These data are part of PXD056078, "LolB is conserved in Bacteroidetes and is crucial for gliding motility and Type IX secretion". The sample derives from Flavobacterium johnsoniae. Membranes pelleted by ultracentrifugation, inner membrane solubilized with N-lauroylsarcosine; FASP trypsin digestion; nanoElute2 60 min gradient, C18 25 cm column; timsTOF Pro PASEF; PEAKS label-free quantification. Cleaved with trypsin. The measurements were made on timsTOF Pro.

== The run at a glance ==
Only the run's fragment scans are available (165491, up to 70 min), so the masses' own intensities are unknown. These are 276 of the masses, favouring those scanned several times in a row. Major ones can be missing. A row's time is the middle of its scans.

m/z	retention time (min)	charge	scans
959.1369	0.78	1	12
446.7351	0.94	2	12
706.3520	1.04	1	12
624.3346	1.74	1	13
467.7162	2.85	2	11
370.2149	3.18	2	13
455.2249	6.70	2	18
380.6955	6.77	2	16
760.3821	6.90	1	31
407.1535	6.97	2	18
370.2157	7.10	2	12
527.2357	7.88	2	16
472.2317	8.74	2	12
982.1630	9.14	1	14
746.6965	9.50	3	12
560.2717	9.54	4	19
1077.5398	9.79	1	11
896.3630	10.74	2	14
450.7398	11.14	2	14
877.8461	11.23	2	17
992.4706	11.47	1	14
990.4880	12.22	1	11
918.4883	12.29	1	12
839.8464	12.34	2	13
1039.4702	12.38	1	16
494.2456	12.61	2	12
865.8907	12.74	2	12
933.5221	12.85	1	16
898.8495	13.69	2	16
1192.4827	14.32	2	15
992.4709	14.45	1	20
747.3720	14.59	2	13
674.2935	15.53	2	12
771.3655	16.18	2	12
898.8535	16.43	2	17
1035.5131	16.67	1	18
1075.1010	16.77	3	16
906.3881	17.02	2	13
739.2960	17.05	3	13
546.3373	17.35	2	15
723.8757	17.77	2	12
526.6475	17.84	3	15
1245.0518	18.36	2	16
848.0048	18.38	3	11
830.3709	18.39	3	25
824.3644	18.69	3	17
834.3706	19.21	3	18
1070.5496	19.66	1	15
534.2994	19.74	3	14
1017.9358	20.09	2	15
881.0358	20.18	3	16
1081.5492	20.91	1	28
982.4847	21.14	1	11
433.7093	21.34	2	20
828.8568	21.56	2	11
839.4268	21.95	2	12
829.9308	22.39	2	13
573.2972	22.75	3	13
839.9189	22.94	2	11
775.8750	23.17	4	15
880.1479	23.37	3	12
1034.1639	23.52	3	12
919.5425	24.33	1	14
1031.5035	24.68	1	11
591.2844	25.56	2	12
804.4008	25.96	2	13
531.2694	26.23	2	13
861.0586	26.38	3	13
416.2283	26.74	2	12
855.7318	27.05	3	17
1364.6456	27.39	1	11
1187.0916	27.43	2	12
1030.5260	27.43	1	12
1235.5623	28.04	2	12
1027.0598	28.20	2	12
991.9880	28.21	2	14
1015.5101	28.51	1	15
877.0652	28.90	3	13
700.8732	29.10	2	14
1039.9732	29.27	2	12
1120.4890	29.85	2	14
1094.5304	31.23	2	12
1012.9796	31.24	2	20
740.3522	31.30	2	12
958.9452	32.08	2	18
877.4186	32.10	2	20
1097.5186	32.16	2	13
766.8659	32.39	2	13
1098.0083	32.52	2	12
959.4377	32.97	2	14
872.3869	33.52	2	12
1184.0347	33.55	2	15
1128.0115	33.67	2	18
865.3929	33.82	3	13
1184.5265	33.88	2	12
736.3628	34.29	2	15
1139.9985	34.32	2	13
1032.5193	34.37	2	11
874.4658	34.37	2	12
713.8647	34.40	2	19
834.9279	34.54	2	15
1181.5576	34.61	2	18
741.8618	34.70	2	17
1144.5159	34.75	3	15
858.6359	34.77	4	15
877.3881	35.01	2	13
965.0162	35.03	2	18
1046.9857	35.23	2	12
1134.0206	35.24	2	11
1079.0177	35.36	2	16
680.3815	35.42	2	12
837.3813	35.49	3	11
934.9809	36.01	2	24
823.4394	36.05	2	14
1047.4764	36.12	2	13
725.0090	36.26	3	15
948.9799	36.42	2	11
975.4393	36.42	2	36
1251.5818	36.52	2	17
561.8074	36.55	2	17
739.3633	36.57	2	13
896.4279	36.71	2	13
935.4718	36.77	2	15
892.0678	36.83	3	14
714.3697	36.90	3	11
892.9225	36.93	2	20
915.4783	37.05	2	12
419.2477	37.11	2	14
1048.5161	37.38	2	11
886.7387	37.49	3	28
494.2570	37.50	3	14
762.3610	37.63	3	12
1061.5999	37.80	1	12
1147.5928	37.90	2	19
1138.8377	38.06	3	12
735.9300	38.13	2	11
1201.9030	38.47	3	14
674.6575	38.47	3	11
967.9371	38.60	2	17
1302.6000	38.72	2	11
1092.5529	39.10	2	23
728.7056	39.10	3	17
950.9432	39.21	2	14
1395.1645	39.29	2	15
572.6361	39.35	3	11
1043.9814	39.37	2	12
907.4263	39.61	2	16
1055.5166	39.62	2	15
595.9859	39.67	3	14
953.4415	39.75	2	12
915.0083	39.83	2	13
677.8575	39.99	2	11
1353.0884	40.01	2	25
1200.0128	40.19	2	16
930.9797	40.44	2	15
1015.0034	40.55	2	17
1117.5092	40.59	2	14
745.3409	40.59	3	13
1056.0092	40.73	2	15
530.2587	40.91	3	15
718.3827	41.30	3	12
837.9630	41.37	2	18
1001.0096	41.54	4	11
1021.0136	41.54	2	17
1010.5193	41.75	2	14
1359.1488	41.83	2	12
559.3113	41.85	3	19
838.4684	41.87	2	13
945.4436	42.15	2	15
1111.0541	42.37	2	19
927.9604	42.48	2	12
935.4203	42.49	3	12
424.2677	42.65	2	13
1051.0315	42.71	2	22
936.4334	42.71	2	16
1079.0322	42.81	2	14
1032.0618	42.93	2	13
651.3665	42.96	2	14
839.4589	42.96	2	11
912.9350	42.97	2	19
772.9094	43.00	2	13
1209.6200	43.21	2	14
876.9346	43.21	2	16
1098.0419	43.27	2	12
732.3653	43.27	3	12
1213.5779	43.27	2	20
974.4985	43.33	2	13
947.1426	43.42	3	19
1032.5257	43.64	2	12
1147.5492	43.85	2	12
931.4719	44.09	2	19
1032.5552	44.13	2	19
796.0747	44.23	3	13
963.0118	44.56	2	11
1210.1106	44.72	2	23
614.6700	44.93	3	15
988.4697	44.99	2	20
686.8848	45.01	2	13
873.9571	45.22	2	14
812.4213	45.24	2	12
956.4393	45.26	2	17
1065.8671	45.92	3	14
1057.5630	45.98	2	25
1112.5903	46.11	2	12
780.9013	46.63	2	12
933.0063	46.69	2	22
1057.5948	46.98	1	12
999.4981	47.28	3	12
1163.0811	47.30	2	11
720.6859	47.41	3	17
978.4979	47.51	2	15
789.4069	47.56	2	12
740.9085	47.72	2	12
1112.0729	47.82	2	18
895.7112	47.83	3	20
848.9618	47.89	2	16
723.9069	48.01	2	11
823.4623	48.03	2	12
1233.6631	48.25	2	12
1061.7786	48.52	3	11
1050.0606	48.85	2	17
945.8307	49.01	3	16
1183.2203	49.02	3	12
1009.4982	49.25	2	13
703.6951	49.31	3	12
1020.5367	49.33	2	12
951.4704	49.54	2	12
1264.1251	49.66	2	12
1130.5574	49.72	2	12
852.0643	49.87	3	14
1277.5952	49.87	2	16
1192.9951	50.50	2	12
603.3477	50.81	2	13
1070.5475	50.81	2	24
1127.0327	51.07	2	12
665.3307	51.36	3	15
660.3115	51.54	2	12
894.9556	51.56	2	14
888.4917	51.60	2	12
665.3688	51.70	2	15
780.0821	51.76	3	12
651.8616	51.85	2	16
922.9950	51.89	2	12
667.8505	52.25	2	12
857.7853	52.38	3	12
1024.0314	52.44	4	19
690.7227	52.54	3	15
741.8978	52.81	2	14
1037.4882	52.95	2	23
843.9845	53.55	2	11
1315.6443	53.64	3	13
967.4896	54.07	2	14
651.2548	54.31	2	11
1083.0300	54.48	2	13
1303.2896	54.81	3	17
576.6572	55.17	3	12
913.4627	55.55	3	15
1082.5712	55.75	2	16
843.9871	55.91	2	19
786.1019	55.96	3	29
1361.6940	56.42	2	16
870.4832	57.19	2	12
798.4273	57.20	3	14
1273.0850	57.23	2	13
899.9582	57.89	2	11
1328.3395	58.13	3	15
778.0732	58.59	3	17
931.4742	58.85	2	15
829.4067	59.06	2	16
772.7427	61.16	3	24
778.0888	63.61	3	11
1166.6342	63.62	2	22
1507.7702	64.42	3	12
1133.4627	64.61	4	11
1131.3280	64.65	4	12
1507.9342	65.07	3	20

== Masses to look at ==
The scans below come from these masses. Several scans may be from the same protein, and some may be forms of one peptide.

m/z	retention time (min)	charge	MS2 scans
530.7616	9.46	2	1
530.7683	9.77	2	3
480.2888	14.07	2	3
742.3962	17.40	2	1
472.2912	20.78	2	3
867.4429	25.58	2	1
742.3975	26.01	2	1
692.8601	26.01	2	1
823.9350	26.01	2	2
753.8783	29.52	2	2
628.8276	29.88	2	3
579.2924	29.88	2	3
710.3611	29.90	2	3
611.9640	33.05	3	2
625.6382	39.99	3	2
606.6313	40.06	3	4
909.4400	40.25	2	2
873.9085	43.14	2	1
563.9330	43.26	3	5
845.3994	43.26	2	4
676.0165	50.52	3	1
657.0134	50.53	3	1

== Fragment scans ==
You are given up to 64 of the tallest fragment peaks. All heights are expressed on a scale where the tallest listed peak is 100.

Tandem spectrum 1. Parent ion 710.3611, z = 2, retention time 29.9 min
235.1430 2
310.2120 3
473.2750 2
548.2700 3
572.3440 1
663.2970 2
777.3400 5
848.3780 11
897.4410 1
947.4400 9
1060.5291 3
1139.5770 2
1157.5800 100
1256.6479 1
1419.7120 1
Candidates, best first:
1. YVPLVANDSAENK, near certain
Peaks accounted for: a2 235.1430 | int VPL 310.2120 | b4 473.2750 | y5 548.2700 | b5 572.3440 | y6 663.2970 | y7 777.3400 | y8 848.3780 | y9 947.4400 | y10 1060.5291 | y11-H2O 1139.5770 | y11 1157.5800 | y12 1256.6479 | p 1419.7120

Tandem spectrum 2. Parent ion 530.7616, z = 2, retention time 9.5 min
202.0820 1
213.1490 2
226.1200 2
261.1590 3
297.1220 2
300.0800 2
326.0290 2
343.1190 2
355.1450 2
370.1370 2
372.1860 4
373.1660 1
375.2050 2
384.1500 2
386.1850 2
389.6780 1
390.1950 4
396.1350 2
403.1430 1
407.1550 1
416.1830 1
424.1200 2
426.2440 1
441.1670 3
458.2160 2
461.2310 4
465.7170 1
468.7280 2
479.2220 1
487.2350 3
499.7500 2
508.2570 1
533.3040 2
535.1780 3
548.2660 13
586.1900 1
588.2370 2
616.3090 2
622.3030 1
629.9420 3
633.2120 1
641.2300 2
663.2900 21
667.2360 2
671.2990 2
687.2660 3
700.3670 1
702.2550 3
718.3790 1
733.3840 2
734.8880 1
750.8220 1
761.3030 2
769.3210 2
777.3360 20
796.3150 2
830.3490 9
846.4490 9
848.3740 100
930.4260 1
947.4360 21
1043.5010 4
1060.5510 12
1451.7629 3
Compared with scan 1, the neutral mass is about 359.20 Da lighter. The peaks in common include scan 1's y5, y6, y7, y8 and y9.
Candidates, best first:
1. LVANDSAENK, very likely
Peaks accounted for: y2 261.1590 | y3-H2O 372.1860 | y3-NH3 373.1660 | y3 390.1950 | int DSAE 403.1430 | y8-NH3 2+ 416.1830 | y4 461.2310 | y9-NH3 2+ 465.7170 | y5 548.2660 | y6 663.2900 | y7 777.3360 | y8-H2O 830.3490 | y8 848.3740 | y9-NH3 930.4260 | y9 947.4360

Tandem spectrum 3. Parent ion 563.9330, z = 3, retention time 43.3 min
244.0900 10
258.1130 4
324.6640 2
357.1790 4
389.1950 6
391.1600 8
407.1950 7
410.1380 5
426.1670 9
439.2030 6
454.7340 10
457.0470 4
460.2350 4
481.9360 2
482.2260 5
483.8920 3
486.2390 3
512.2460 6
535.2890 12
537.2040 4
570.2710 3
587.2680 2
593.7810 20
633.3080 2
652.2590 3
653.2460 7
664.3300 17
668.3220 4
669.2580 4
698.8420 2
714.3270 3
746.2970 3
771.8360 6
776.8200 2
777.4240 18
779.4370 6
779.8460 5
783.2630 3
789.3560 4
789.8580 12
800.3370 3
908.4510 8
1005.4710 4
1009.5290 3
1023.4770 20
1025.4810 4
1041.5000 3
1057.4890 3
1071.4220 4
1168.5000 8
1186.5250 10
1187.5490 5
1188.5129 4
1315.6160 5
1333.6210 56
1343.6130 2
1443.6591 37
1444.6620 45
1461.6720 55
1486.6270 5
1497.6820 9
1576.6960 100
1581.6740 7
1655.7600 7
Candidates, best first:
1. IDQFYDMIEKEMK, near certain
Peaks accounted for: int DQ 244.0900 | b3 357.1790 | int DQF 391.1600 | y3 407.1950 | int YDM 410.1380 | int FYD 426.1670 | y7 2+ 454.7340 | b4-H2O 486.2390 | y8 2+ 512.2460 | y4 535.2890 | y9 2+ 593.7810 | b10-H2O 2+ 633.3080 | y5 664.3300 | y6 777.4240 | y12-H2O 2+ 779.8460 | y7 908.4510 | y8-H2O 1005.4710 | y8 1023.4770 | y9 1186.5250 | y10-H2O 1315.6160 | y10 1333.6210 | y11-H2O 1443.6591 | y11-NH3 1444.6620 | y11 1461.6720 | y12 1576.6960

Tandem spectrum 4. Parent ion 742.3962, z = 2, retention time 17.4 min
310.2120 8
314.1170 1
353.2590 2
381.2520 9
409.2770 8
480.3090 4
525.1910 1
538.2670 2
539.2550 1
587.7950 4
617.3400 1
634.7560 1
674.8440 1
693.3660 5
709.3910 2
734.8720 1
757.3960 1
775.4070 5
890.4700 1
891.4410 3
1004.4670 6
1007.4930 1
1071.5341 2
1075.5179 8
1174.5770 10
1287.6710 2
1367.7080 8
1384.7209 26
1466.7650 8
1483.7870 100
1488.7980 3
Candidates, best first:
1. VPLVANDSAENKAR, near certain
Peaks accounted for: b3 310.2120 | int PLVA 381.2520 | b4 409.2770 | b5 480.3090 | y10 2+ 538.2670 | y11 2+ 587.7950 | y5 617.3400 | b7 709.3910 | y7-H2O 757.3960 | y7 775.4070 | y9 1004.4670 | y10 1075.5179 | y11 1174.5770 | y12 1287.6710 | y13-NH3 1367.7080 | y13 1384.7209 | p 1483.7870

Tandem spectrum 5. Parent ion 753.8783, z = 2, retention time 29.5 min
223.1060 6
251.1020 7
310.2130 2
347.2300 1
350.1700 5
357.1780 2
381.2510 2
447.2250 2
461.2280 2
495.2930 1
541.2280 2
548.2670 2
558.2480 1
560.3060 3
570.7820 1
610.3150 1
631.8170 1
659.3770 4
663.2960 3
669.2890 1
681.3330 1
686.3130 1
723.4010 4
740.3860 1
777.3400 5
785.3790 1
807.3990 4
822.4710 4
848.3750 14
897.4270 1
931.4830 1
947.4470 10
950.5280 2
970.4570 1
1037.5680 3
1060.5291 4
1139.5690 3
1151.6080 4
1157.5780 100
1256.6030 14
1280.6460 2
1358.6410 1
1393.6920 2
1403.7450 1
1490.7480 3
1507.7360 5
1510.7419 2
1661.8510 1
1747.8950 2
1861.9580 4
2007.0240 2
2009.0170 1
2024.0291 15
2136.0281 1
Relative to scan 1, this peptide measures about 87.03 Da heavier. Recurring here: that scan's y5, y6, y7, y8, y9, y10 and y11. Moved by the same mass: scan 1's b4 to 560.3060 (b5 here), b5 to 659.3770 (b6 here).
Candidates, best first:
1. SYVPLVANDSAENK, near certain
Peaks accounted for: a2 223.1060 | b2 251.1020 | int VPL 310.2130 | b3 350.1700 | int PLVA 381.2510 | b4 447.2250 | int PLVAN 495.2930 | y5 548.2670 | b5 560.3060 | y11-NH3 2+ 570.7820 | b6 659.3770 | y6 663.2960 | y7 777.3400 | y8 848.3750 | y9 947.4470 | y10 1060.5291 | y11-H2O 1139.5690 | y11 1157.5780

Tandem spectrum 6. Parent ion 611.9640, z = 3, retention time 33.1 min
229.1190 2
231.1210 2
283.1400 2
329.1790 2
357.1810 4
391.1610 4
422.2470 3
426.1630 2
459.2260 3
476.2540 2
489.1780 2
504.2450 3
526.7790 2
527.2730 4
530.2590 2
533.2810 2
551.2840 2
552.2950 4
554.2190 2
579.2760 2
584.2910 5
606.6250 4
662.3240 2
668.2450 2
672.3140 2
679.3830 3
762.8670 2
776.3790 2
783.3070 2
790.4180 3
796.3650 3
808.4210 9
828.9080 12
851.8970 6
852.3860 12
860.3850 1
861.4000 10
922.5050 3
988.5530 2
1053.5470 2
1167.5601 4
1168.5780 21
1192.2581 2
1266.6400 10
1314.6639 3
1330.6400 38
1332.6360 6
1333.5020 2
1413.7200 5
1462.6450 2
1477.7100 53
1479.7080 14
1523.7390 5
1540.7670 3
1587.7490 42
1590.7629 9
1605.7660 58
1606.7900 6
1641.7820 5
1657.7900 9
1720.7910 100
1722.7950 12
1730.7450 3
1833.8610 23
Against scan 3, the neutral mass is about 144.09 Da heavier. Recurring here: scan 3's b3. Moved by the same mass, divided by the ion's charge: that scan's y3 to 551.2840 (y4 here), y4 to 679.3830 (y5 here), y5 to 808.4210 (y6 here), y7 2+ to 526.7790 (y8 2+ here), y8 2+ to 584.2910 (y9 2+ here).
Candidates, best first:
1. IDQFYDMIEKEM[Oxidation]KK, near certain
Peaks accounted for: b2 229.1190 | a3 329.1790 | b3 357.1810 | int DQF 391.1610 | y3 422.2470 | int FYD 426.1630 | a4 476.2540 | b4 504.2450 | y8 2+ 526.7790 | y4-H2O 533.2810 | y4 551.2840 | y9-CH4SO 2+ 552.2950 | y9 2+ 584.2910 | y5 679.3830 | y6-H2O 790.4180 | y6 808.4210 | y13-H2O 2+ 851.8970 | y13-NH3 2+ 852.3860 | y8-CH4SO 988.5530 | y10-CH4SO 1266.6400 | y10 1330.6400 | y11 1477.7100 | y12-H2O 1587.7490 | y12 1605.7660 | y13 1720.7910

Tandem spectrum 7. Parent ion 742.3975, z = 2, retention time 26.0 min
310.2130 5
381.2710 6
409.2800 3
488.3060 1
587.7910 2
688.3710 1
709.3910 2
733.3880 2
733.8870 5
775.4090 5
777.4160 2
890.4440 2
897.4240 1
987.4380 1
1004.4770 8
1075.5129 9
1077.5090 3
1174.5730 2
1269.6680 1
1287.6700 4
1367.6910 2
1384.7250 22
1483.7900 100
The same precursor as scan 4, but 9 min later. Recurring here: that scan's b7, y7, y9, y10, y11, y11 2+, y12 and y13.
Candidates, best first:
1. VPLVANDSAENKAR, near certain
Peaks accounted for: b3 310.2130 | b4 409.2800 | y11 2+ 587.7910 | y6 688.3710 | b7 709.3910 | p-H2O 2+ 733.3880 | p-NH3 2+ 733.8870 | y7 775.4090 | y8 890.4440 | y9-NH3 987.4380 | y9 1004.4770 | y10 1075.5129 | y11 1174.5730 | y12-H2O 1269.6680 | y12 1287.6700 | y13-NH3 1367.6910 | y13 1384.7250 | p 1483.7900

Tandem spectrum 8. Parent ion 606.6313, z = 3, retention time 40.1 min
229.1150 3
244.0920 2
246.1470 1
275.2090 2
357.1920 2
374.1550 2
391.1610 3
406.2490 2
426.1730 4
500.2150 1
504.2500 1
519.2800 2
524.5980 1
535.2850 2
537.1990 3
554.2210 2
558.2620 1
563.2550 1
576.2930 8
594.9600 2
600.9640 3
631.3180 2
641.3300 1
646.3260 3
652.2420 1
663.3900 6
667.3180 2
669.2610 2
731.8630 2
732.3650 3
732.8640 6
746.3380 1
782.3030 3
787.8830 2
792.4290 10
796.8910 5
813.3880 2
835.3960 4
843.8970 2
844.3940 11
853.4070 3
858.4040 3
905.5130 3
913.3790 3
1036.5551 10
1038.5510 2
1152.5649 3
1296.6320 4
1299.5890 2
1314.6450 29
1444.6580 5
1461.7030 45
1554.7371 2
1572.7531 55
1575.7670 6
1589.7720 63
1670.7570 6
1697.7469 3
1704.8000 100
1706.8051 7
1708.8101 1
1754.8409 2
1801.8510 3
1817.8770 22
Compared with scan 6, the neutral mass is about 16.00 Da lighter. The peaks in common include that scan's b2 and b4. Moved by the same mass, divided by the ion's charge: scan 6's y3 to 406.2490, y4 to 535.2850, y5 to 663.3900, y6 to 792.4290, y9 2+ to 576.2930.
Candidates, best first:
1. IDQFYDMIEKEMKK, near certain
Peaks accounted for: b2 229.1150 | int DQ 244.0920 | y2 275.2090 | int DQF 391.1610 | y3 406.2490 | b4 504.2500 | y4 535.2850 | y9 2+ 576.2930 | p-NH3 3+ 600.9640 | y5 663.3900 | b5 667.3180 | y6 792.4290 | y13-H2O 2+ 843.8970 | y13-NH3 2+ 844.3940 | y7 905.5130 | b7 913.3790 | y8 1036.5551 | y10-H2O 1296.6320 | y10 1314.6450 | y11 1461.7030 | y12-NH3 1572.7531 | y12 1589.7720 | y13 1704.8000 | p 1817.8770

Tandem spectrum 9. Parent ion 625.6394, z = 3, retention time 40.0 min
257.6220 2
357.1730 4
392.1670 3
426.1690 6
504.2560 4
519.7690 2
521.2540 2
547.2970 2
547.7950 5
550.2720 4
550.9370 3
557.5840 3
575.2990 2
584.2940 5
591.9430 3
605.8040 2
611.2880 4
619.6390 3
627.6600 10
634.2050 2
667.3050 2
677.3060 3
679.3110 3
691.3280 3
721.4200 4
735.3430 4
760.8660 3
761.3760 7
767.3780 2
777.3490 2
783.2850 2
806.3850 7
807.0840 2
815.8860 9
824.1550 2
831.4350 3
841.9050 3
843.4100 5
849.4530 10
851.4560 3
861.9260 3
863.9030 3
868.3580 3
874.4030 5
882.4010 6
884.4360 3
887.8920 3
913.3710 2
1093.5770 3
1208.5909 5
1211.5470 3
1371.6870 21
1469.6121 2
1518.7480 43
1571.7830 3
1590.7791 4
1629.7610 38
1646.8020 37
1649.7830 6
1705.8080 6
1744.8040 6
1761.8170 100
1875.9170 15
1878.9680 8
Candidates, best first:
1. IDQFYDMIEK[Carbamidomethyl]EMKK, toss-up
2. IDQFYDMIEKEMK[Carbamidomethyl]K, long shot
3. IDQFYDMIEKEM[Carbamidomethyl]KK, long shot
Positional isomers that this scan does not fully resolve.
Fragments explained for the first candidate: b3 357.1730 | int FYD 426.1690 | y8 2+ 547.2970 | p-H2O 3+ 619.6390 | b5 667.3050 | b11 2+ 735.3430 | y6-H2O 831.4350 | y6 849.4530 | b7 913.3710 | y8 1093.5770 | y9 1208.5909 | y10 1371.6870 | y11 1518.7480 | y12-NH3 1629.7610 | y12 1646.8020 | y13-NH3 1744.8040 | y13 1761.8170

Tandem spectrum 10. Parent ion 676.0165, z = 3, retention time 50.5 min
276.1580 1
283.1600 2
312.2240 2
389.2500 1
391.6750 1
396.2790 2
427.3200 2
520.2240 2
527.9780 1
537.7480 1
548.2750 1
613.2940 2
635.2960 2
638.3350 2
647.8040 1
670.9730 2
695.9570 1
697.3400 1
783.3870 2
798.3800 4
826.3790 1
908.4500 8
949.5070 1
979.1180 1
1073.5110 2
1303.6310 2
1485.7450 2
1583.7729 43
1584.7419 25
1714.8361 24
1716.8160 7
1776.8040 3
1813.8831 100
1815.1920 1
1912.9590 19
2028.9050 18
Candidates, best first:
1. IVVMPK[Carbamidomethyl]IDQFYDMIEK, toss-up
Peaks accounted for: y2 276.1580 | b3 312.2240 | y5 635.2960 | y12-H2O 2+ 783.3870 | y6 798.3800 | y8 1073.5110 | y12 1583.7729 | y13 1714.8361 | y14 1813.8831 | y15 1912.9590

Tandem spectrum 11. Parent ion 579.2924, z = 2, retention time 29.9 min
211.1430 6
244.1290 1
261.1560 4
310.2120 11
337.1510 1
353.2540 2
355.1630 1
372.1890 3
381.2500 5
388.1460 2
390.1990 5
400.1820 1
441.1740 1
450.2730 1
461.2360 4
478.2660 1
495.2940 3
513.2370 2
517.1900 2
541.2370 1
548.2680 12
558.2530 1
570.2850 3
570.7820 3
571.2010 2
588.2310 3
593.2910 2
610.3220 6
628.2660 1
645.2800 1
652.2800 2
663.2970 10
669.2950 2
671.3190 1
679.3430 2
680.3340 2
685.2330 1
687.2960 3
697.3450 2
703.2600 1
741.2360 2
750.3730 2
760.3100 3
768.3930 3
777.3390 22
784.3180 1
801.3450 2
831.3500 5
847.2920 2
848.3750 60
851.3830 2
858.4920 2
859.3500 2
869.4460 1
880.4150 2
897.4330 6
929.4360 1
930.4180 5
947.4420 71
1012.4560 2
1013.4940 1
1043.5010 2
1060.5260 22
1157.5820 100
Relative to scan 2, the neutral mass is about 97.06 Da heavier. Recurring here: that scan's y2, y3, y4, y5, y6, y7, y8 and y9.
Candidates, best first:
1. PLVANDSAENK, near certain
Peaks accounted for: b2 211.1430 | y2-NH3 244.1290 | y2 261.1560 | b3 310.2120 | a4 353.2540 | y3-H2O 372.1890 | b4 381.2500 | int ANDS 388.1460 | y3 390.1990 | int VAND 400.1820 | y4 461.2360 | b5-NH3 478.2660 | b5 495.2940 | y5 548.2680 | p-H2O 2+ 570.2850 | p-NH3 2+ 570.7820 | b6-NH3 593.2910 | b6 610.3220 | y6-H2O 645.2800 | y6 663.2970 | b7-H2O 679.3430 | b7-NH3 680.3340 | b7 697.3450 | b8-H2O 750.3730 | y7-NH3 760.3100 | b8 768.3930 | y7 777.3390 | y8-NH3 831.3500 | y8 848.3750 | b9-NH3 880.4150 | b9 897.4330 | y9-H2O 929.4360 | y9-NH3 930.4180 | y9 947.4420 | y10-NH3 1043.5010 | y10 1060.5260 | p 1157.5820

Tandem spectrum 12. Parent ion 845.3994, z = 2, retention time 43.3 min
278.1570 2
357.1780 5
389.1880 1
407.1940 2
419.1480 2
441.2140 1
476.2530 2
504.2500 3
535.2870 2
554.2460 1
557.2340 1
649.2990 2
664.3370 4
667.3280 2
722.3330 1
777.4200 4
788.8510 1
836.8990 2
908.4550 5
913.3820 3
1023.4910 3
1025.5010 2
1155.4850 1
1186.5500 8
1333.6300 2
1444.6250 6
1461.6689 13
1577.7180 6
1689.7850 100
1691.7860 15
The same neutral mass as scan 3, at another charge and at about the same time. Shared peaks include scan 3's y4, y5, y6, y7, y8, y9, y10 and y11.
Candidates, best first:
1. IDQFYDMIEKEMK, near certain
Peaks accounted for: y2 278.1570 | b3 357.1780 | y3-H2O 389.1880 | y3 407.1940 | a4 476.2530 | b4 504.2500 | y4 535.2870 | b5-H2O 649.2990 | y5 664.3370 | y11-H2O 2+ 722.3330 | y6 777.4200 | y12 2+ 788.8510 | p-NH3 2+ 836.8990 | y7 908.4550 | b7 913.3820 | y8 1023.4910 | b9 1155.4850 | y9 1186.5500 | y10 1333.6300 | y11-NH3 1444.6250 | y11 1461.6689 | p 1689.7850

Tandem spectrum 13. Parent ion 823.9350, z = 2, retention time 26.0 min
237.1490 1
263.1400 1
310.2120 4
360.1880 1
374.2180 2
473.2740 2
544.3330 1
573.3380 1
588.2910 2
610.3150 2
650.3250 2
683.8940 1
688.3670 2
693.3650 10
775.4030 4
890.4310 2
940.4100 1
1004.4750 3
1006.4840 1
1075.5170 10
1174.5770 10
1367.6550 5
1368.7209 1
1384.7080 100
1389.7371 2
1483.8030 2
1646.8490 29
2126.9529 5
Relative to scan 7, this peptide measures about 163.07 Da heavier. Shared peaks include that scan's y6, y7, y8, y9, y10, y11 and y13.
Candidates, best first:
1. YVPLVANDSAENKAR, near certain
Peaks accounted for: b2 263.1400 | int VPL 310.2120 | b3 360.1880 | b4 473.2740 | int PLVAND 610.3150 | y6 688.3670 | y7 775.4030 | y8 890.4310 | y9 1004.4750 | y10 1075.5170 | y11 1174.5770 | y13 1384.7080 | y14 1483.8030 | p 1646.8490

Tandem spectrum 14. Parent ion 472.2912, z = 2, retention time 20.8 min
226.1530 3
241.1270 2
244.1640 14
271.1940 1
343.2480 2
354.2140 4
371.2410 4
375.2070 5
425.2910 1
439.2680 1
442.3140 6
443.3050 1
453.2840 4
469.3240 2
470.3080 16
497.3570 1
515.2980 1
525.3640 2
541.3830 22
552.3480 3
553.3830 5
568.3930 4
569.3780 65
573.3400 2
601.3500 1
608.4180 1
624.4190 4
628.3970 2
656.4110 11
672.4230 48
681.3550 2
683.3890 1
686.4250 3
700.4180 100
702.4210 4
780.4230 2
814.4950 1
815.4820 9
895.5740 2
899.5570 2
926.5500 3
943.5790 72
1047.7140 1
Candidates, best first:
1. TRIVVMPK, near certain
Peaks accounted for: y2-H2O 226.1530 | b2-NH3 241.1270 | y2 244.1640 | a3 343.2480 | b3-NH3 354.2140 | b3 371.2410 | y3 375.2070 | a4 442.3140 | b4-NH3 453.2840 | b4 470.3080 | a5 541.3830 | b5-NH3 552.3480 | b5 569.3780 | y5 573.3400 | a6 672.4230 | b6-NH3 683.3890 | y6 686.4250 | b6 700.4180 | p 943.5790

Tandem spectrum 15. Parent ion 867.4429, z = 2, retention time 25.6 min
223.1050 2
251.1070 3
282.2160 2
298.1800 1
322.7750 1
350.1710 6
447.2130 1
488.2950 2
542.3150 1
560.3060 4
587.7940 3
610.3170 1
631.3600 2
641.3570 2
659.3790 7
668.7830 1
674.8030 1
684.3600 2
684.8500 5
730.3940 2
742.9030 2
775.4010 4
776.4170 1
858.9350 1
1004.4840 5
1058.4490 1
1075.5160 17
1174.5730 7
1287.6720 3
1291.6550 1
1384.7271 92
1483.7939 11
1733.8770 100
Compared with scan 13, this peptide measures about 87.02 Da heavier. Shared peaks include that scan's y7, y9, y10, y11, y13 and y14.
Candidates, best first:
1. SYVPLVANDSAENKAR, near certain
Peaks accounted for: a2 223.1050 | b2 251.1070 | b3 350.1710 | y4 488.2950 | b5 560.3060 | y11 2+ 587.7940 | int PLVAND 610.3170 | b6-H2O 641.3570 | b6 659.3790 | y13-NH3 2+ 684.3600 | y7 775.4010 | p-NH3 2+ 858.9350 | y9 1004.4840 | y10 1075.5160 | y11 1174.5730 | y12 1287.6720 | y13 1384.7271 | y14 1483.7939 | p 1733.8770

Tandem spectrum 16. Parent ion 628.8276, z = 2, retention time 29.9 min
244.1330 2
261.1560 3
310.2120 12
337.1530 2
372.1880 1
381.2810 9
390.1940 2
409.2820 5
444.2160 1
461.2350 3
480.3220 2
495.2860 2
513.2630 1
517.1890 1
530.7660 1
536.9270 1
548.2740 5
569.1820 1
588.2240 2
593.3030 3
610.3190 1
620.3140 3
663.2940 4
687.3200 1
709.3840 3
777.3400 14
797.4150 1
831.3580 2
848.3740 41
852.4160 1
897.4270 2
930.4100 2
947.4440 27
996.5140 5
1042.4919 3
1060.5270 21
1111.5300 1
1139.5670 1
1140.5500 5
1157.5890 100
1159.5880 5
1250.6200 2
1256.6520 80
Relative to scan 11, the neutral mass is about 99.07 Da heavier. Recurring here: that scan's y3, y4, y5, y6, y7, y8, y9 and y10. Shifted by that mass: that scan's b2 to 310.2120 (b3 here), b3 to 409.2820 (b4 here), b4 to 480.3220 (b5 here), b6 to 709.3840 (b7 here), b9 to 996.5140 (b10 here).
Candidates, best first:
1. VPLVANDSAENK, near certain
Peaks accounted for: y2-NH3 244.1330 | y2 261.1560 | b3 310.2120 | y3-H2O 372.1880 | y3 390.1940 | b4 409.2820 | y4-NH3 444.2160 | y4 461.2350 | b5 480.3220 | y10 2+ 530.7660 | y5 548.2740 | int PLVAND 610.3190 | p-NH3 2+ 620.3140 | y6 663.2940 | b7 709.3840 | y7 777.3400 | y8-NH3 831.3580 | y8 848.3740 | y9-NH3 930.4100 | y9 947.4440 | b10 996.5140 | y10 1060.5270 | y11-H2O 1139.5670 | y11-NH3 1140.5500 | y11 1157.5890 | p 1256.6520

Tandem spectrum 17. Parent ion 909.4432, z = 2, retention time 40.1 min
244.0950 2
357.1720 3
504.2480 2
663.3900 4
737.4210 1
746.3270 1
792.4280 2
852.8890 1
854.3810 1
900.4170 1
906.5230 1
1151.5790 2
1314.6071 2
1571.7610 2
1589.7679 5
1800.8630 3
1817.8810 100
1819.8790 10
Same neutral mass as scan 8, in a different charge state and at about the same time. The peaks in common include scan 8's b4, y5, y6 and y12.
Candidates, best first:
1. IDQFYDMIEKEMKK, very likely
Peaks accounted for: b3 357.1720 | b4 504.2480 | y5 663.3900 | y6 792.4280 | y13 2+ 852.8890 | y9 1151.5790 | y12-H2O 1571.7610 | y12 1589.7679 | p 1817.8810

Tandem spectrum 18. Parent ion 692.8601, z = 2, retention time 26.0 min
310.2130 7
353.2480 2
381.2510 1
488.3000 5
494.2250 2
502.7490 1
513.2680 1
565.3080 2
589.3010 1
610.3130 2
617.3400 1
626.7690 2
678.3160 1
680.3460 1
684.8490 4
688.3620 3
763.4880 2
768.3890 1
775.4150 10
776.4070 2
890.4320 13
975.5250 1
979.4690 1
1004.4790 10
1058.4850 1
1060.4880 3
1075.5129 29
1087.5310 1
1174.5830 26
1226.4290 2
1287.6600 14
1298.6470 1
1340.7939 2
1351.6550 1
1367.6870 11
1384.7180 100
Against scan 4, this peptide measures about 99.07 Da lighter. Shared peaks include that scan's y5, y7, y9, y10, y11 and y12. Shifted by that mass: scan 4's b4 to 310.2130 (b3 here), b7 to 610.3130 (b6 here).
Candidates, best first:
1. PLVANDSAENKAR, near certain
Peaks accounted for: b3 310.2130 | b4 381.2510 | y4 488.3000 | y9-NH3 2+ 494.2250 | y9 2+ 502.7490 | b6 610.3130 | y5 617.3400 | y6 688.3620 | b8 768.3890 | y7 775.4150 | y8 890.4320 | y9 1004.4790 | y10-NH3 1058.4850 | y10 1075.5129 | y11 1174.5830 | y12 1287.6600 | p 1384.7180

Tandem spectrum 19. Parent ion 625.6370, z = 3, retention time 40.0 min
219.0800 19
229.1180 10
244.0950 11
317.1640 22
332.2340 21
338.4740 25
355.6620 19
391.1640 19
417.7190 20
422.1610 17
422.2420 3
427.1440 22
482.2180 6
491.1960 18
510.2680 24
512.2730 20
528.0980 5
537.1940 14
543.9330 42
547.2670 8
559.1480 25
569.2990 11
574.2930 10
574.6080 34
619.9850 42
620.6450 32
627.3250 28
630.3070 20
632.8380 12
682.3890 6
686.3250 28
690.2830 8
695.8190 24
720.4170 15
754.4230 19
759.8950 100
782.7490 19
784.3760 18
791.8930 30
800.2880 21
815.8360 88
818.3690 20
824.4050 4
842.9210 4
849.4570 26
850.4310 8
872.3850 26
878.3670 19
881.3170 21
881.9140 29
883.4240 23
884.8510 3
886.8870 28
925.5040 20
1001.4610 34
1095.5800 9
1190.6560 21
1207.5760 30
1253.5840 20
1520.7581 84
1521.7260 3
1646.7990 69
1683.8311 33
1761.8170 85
Candidates, best first: unassigned

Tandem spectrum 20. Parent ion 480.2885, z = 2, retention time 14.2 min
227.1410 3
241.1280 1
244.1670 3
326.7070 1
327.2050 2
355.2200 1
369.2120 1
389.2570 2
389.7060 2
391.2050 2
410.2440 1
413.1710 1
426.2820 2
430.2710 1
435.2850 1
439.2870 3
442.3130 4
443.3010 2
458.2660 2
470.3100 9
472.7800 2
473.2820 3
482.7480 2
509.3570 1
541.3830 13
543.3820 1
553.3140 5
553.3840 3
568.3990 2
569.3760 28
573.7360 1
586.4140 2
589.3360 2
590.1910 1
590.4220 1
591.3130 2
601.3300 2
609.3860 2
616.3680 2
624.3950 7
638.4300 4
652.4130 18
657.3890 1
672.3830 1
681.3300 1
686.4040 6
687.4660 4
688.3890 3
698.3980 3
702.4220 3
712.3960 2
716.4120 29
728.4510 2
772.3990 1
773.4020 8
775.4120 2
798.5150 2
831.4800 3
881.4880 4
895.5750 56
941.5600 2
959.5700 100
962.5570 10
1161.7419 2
Compared with scan 14, the neutral mass is about 15.99 Da heavier. Shared peaks include scan 14's b4, b5 and y2. Moved by the same mass: that scan's b6 to 716.4120, y3 to 391.2050, y5 to 589.3360, y6 to 702.4220.
Candidates, best first:
1. TRIVVM[Oxidation]PK, near certain
Peaks accounted for: y2-NH3 227.1410 | b2-NH3 241.1280 | y2 244.1670 | y3-CH4SO 327.2050 | y3 391.2050 | a4 442.3130 | b4 470.3100 | a5 541.3830 | b5 569.3760 | y5 589.3360 | b6-CH4SO 652.4130 | b6-H2O 698.3980 | y6 702.4220 | b6 716.4120 | p 959.5700

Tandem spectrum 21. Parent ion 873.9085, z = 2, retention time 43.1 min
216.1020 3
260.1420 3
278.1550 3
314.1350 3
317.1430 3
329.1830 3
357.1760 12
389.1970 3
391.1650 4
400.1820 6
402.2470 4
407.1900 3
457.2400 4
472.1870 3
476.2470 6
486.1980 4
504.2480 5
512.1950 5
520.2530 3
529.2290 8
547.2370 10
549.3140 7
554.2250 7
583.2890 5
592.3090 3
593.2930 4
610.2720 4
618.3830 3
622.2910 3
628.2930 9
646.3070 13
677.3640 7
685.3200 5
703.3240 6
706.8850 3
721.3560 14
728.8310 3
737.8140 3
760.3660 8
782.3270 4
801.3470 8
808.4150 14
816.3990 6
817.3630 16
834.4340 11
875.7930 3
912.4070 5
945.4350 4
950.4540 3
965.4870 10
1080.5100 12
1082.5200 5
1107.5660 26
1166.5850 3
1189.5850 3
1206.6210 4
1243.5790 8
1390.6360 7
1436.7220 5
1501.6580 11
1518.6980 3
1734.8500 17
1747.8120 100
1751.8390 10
Against scan 12, the neutral mass is about 57.02 Da heavier. Recurring here: scan 12's b3, b4, y2 and y3. Moved by the same mass: that scan's y4 to 592.3090, y5 to 721.3560, y6 to 834.4340, y7 to 965.4870, y8 to 1080.5100.
Candidates, best first:
1. IDQFYDMIEK[Carbamidomethyl]EMK, likely
Peaks accounted for: y2-H2O 260.1420 | y2 278.1550 | a3 329.1830 | b3 357.1760 | y3 407.1900 | a4 476.2470 | b4 504.2480 | int DQFY 554.2250 | y4 592.3090 | y9 2+ 622.2910 | y5 721.3560 | b6 782.3270 | y12 2+ 817.3630 | y6 834.4340 | y7 965.4870 | y8 1080.5100 | y9 1243.5790 | y10 1390.6360 | y11-NH3 1501.6580 | y11 1518.6980

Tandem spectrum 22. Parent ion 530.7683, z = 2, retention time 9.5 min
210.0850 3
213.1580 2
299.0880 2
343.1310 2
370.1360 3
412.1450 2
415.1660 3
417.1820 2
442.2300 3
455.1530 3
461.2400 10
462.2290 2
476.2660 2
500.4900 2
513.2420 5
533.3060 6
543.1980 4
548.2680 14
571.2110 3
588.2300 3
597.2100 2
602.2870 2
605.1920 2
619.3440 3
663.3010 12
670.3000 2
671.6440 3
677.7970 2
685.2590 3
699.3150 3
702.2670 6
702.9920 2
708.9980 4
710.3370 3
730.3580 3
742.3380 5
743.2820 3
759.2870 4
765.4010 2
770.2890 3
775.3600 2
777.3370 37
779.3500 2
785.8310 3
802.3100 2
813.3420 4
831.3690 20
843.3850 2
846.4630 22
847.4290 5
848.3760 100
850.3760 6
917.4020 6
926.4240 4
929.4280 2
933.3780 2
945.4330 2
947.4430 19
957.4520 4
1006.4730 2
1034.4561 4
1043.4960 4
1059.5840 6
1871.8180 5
Same precursor as scan 2 and at about the same time. Shared peaks include scan 2's y4, y5, y6, y7, y8 and y9.
Candidates, best first:
1. LVANDSAENK, near certain
Peaks accounted for: b2 213.1580 | y4 461.2400 | y5 548.2680 | y6 663.3010 | y7 777.3370 | y8 848.3760 | y9-H2O 929.4280 | y9 947.4430

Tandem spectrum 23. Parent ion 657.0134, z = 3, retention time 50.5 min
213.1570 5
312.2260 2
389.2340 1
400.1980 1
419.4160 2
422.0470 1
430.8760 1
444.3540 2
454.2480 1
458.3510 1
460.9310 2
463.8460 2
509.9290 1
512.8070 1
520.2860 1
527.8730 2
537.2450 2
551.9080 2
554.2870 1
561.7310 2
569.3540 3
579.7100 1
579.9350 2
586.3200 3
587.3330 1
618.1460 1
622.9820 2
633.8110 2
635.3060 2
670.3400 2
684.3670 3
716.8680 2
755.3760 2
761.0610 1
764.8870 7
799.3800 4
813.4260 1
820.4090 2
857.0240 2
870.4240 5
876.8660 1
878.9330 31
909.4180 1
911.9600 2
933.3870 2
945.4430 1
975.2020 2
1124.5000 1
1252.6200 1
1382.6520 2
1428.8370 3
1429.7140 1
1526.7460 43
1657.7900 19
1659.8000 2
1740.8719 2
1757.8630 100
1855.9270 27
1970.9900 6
Candidates, best first:
1. IVVMPKIDQFYDMIEK, near certain
Peaks accounted for: b2 213.1570 | b3 312.2260 | y3 389.2340 | y4 520.2860 | y8 2+ 537.2450 | b10 2+ 586.3200 | y5 635.3060 | b12-NH3 2+ 716.8680 | y12-NH3 2+ 755.3760 | y13-H2O 2+ 820.4090 | y14-NH3 2+ 870.4240 | y14 2+ 878.9330 | b15 2+ 911.9600 | y7 945.4430 | y11 1429.7140 | y12 1526.7460 | y13 1657.7900 | y15 1855.9270

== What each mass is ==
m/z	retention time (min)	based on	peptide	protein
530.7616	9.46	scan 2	LVANDSAENK	Chemotaxis protein MotB (A0A1M5SNU0)
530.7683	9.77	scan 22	LVANDSAENK	Chemotaxis protein MotB (A0A1M5SNU0)
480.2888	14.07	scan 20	TRIVVM[Oxidation]PK	Chemotaxis protein MotB (A0A1M5SNU0)
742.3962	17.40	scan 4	VPLVANDSAENKAR	Chemotaxis protein MotB (A0A1M5SNU0)
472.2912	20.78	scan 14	TRIVVMPK	Chemotaxis protein MotB (A0A1M5SNU0)
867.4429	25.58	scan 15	SYVPLVANDSAENKAR	Chemotaxis protein MotB (A0A1M5SNU0)
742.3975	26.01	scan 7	VPLVANDSAENKAR	Chemotaxis protein MotB (A0A1M5SNU0)
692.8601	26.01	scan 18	PLVANDSAENKAR	Chemotaxis protein MotB (A0A1M5SNU0)
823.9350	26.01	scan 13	YVPLVANDSAENKAR	Chemotaxis protein MotB (A0A1M5SNU0)
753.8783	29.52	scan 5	SYVPLVANDSAENK	Chemotaxis protein MotB (A0A1M5SNU0)
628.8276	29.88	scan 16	VPLVANDSAENK	Chemotaxis protein MotB (A0A1M5SNU0)
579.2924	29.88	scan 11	PLVANDSAENK	Chemotaxis protein MotB (A0A1M5SNU0)
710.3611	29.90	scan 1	YVPLVANDSAENK	Chemotaxis protein MotB (A0A1M5SNU0)
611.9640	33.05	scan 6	IDQFYDMIEKEM[Oxidation]KK	Chemotaxis protein MotB (A0A1M5SNU0)
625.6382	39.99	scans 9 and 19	IDQFYDMIEK[Carbamidomethyl]EMKK (only a guess)	Chemotaxis protein MotB (A0A1M5SNU0), if the peptide is right
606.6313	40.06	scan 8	IDQFYDMIEKEMKK	Chemotaxis protein MotB (A0A1M5SNU0)
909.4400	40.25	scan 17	IDQFYDMIEKEMKK	Chemotaxis protein MotB (A0A1M5SNU0)
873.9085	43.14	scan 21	IDQFYDMIEK[Carbamidomethyl]EMK (uncertain)	Chemotaxis protein MotB (A0A1M5SNU0), if the peptide is right
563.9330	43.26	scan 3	IDQFYDMIEKEMK	Chemotaxis protein MotB (A0A1M5SNU0)
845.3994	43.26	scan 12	IDQFYDMIEKEMK	Chemotaxis protein MotB (A0A1M5SNU0)
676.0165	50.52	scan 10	IVVMPK[Carbamidomethyl]IDQFYDMIEK (uncertain)	Chemotaxis protein MotB (A0A1M5SNU0), if the peptide is right
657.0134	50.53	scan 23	IVVMPKIDQFYDMIEK	Chemotaxis protein MotB (A0A1M5SNU0)

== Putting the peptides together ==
- Scans 1, 2, 3, 4, 5, 6, 7, 8, 11, 12, 13, 14, 15, 16, 17, 18, 20, 22 and 23: 13 peptides of Chemotaxis protein MotB (SAMN05444388_11065, A0A1M5SNU0). These scans cover residues 234-249 and 253-274 of its 277 residues. Scans 9, 10 and 21 may belong here too.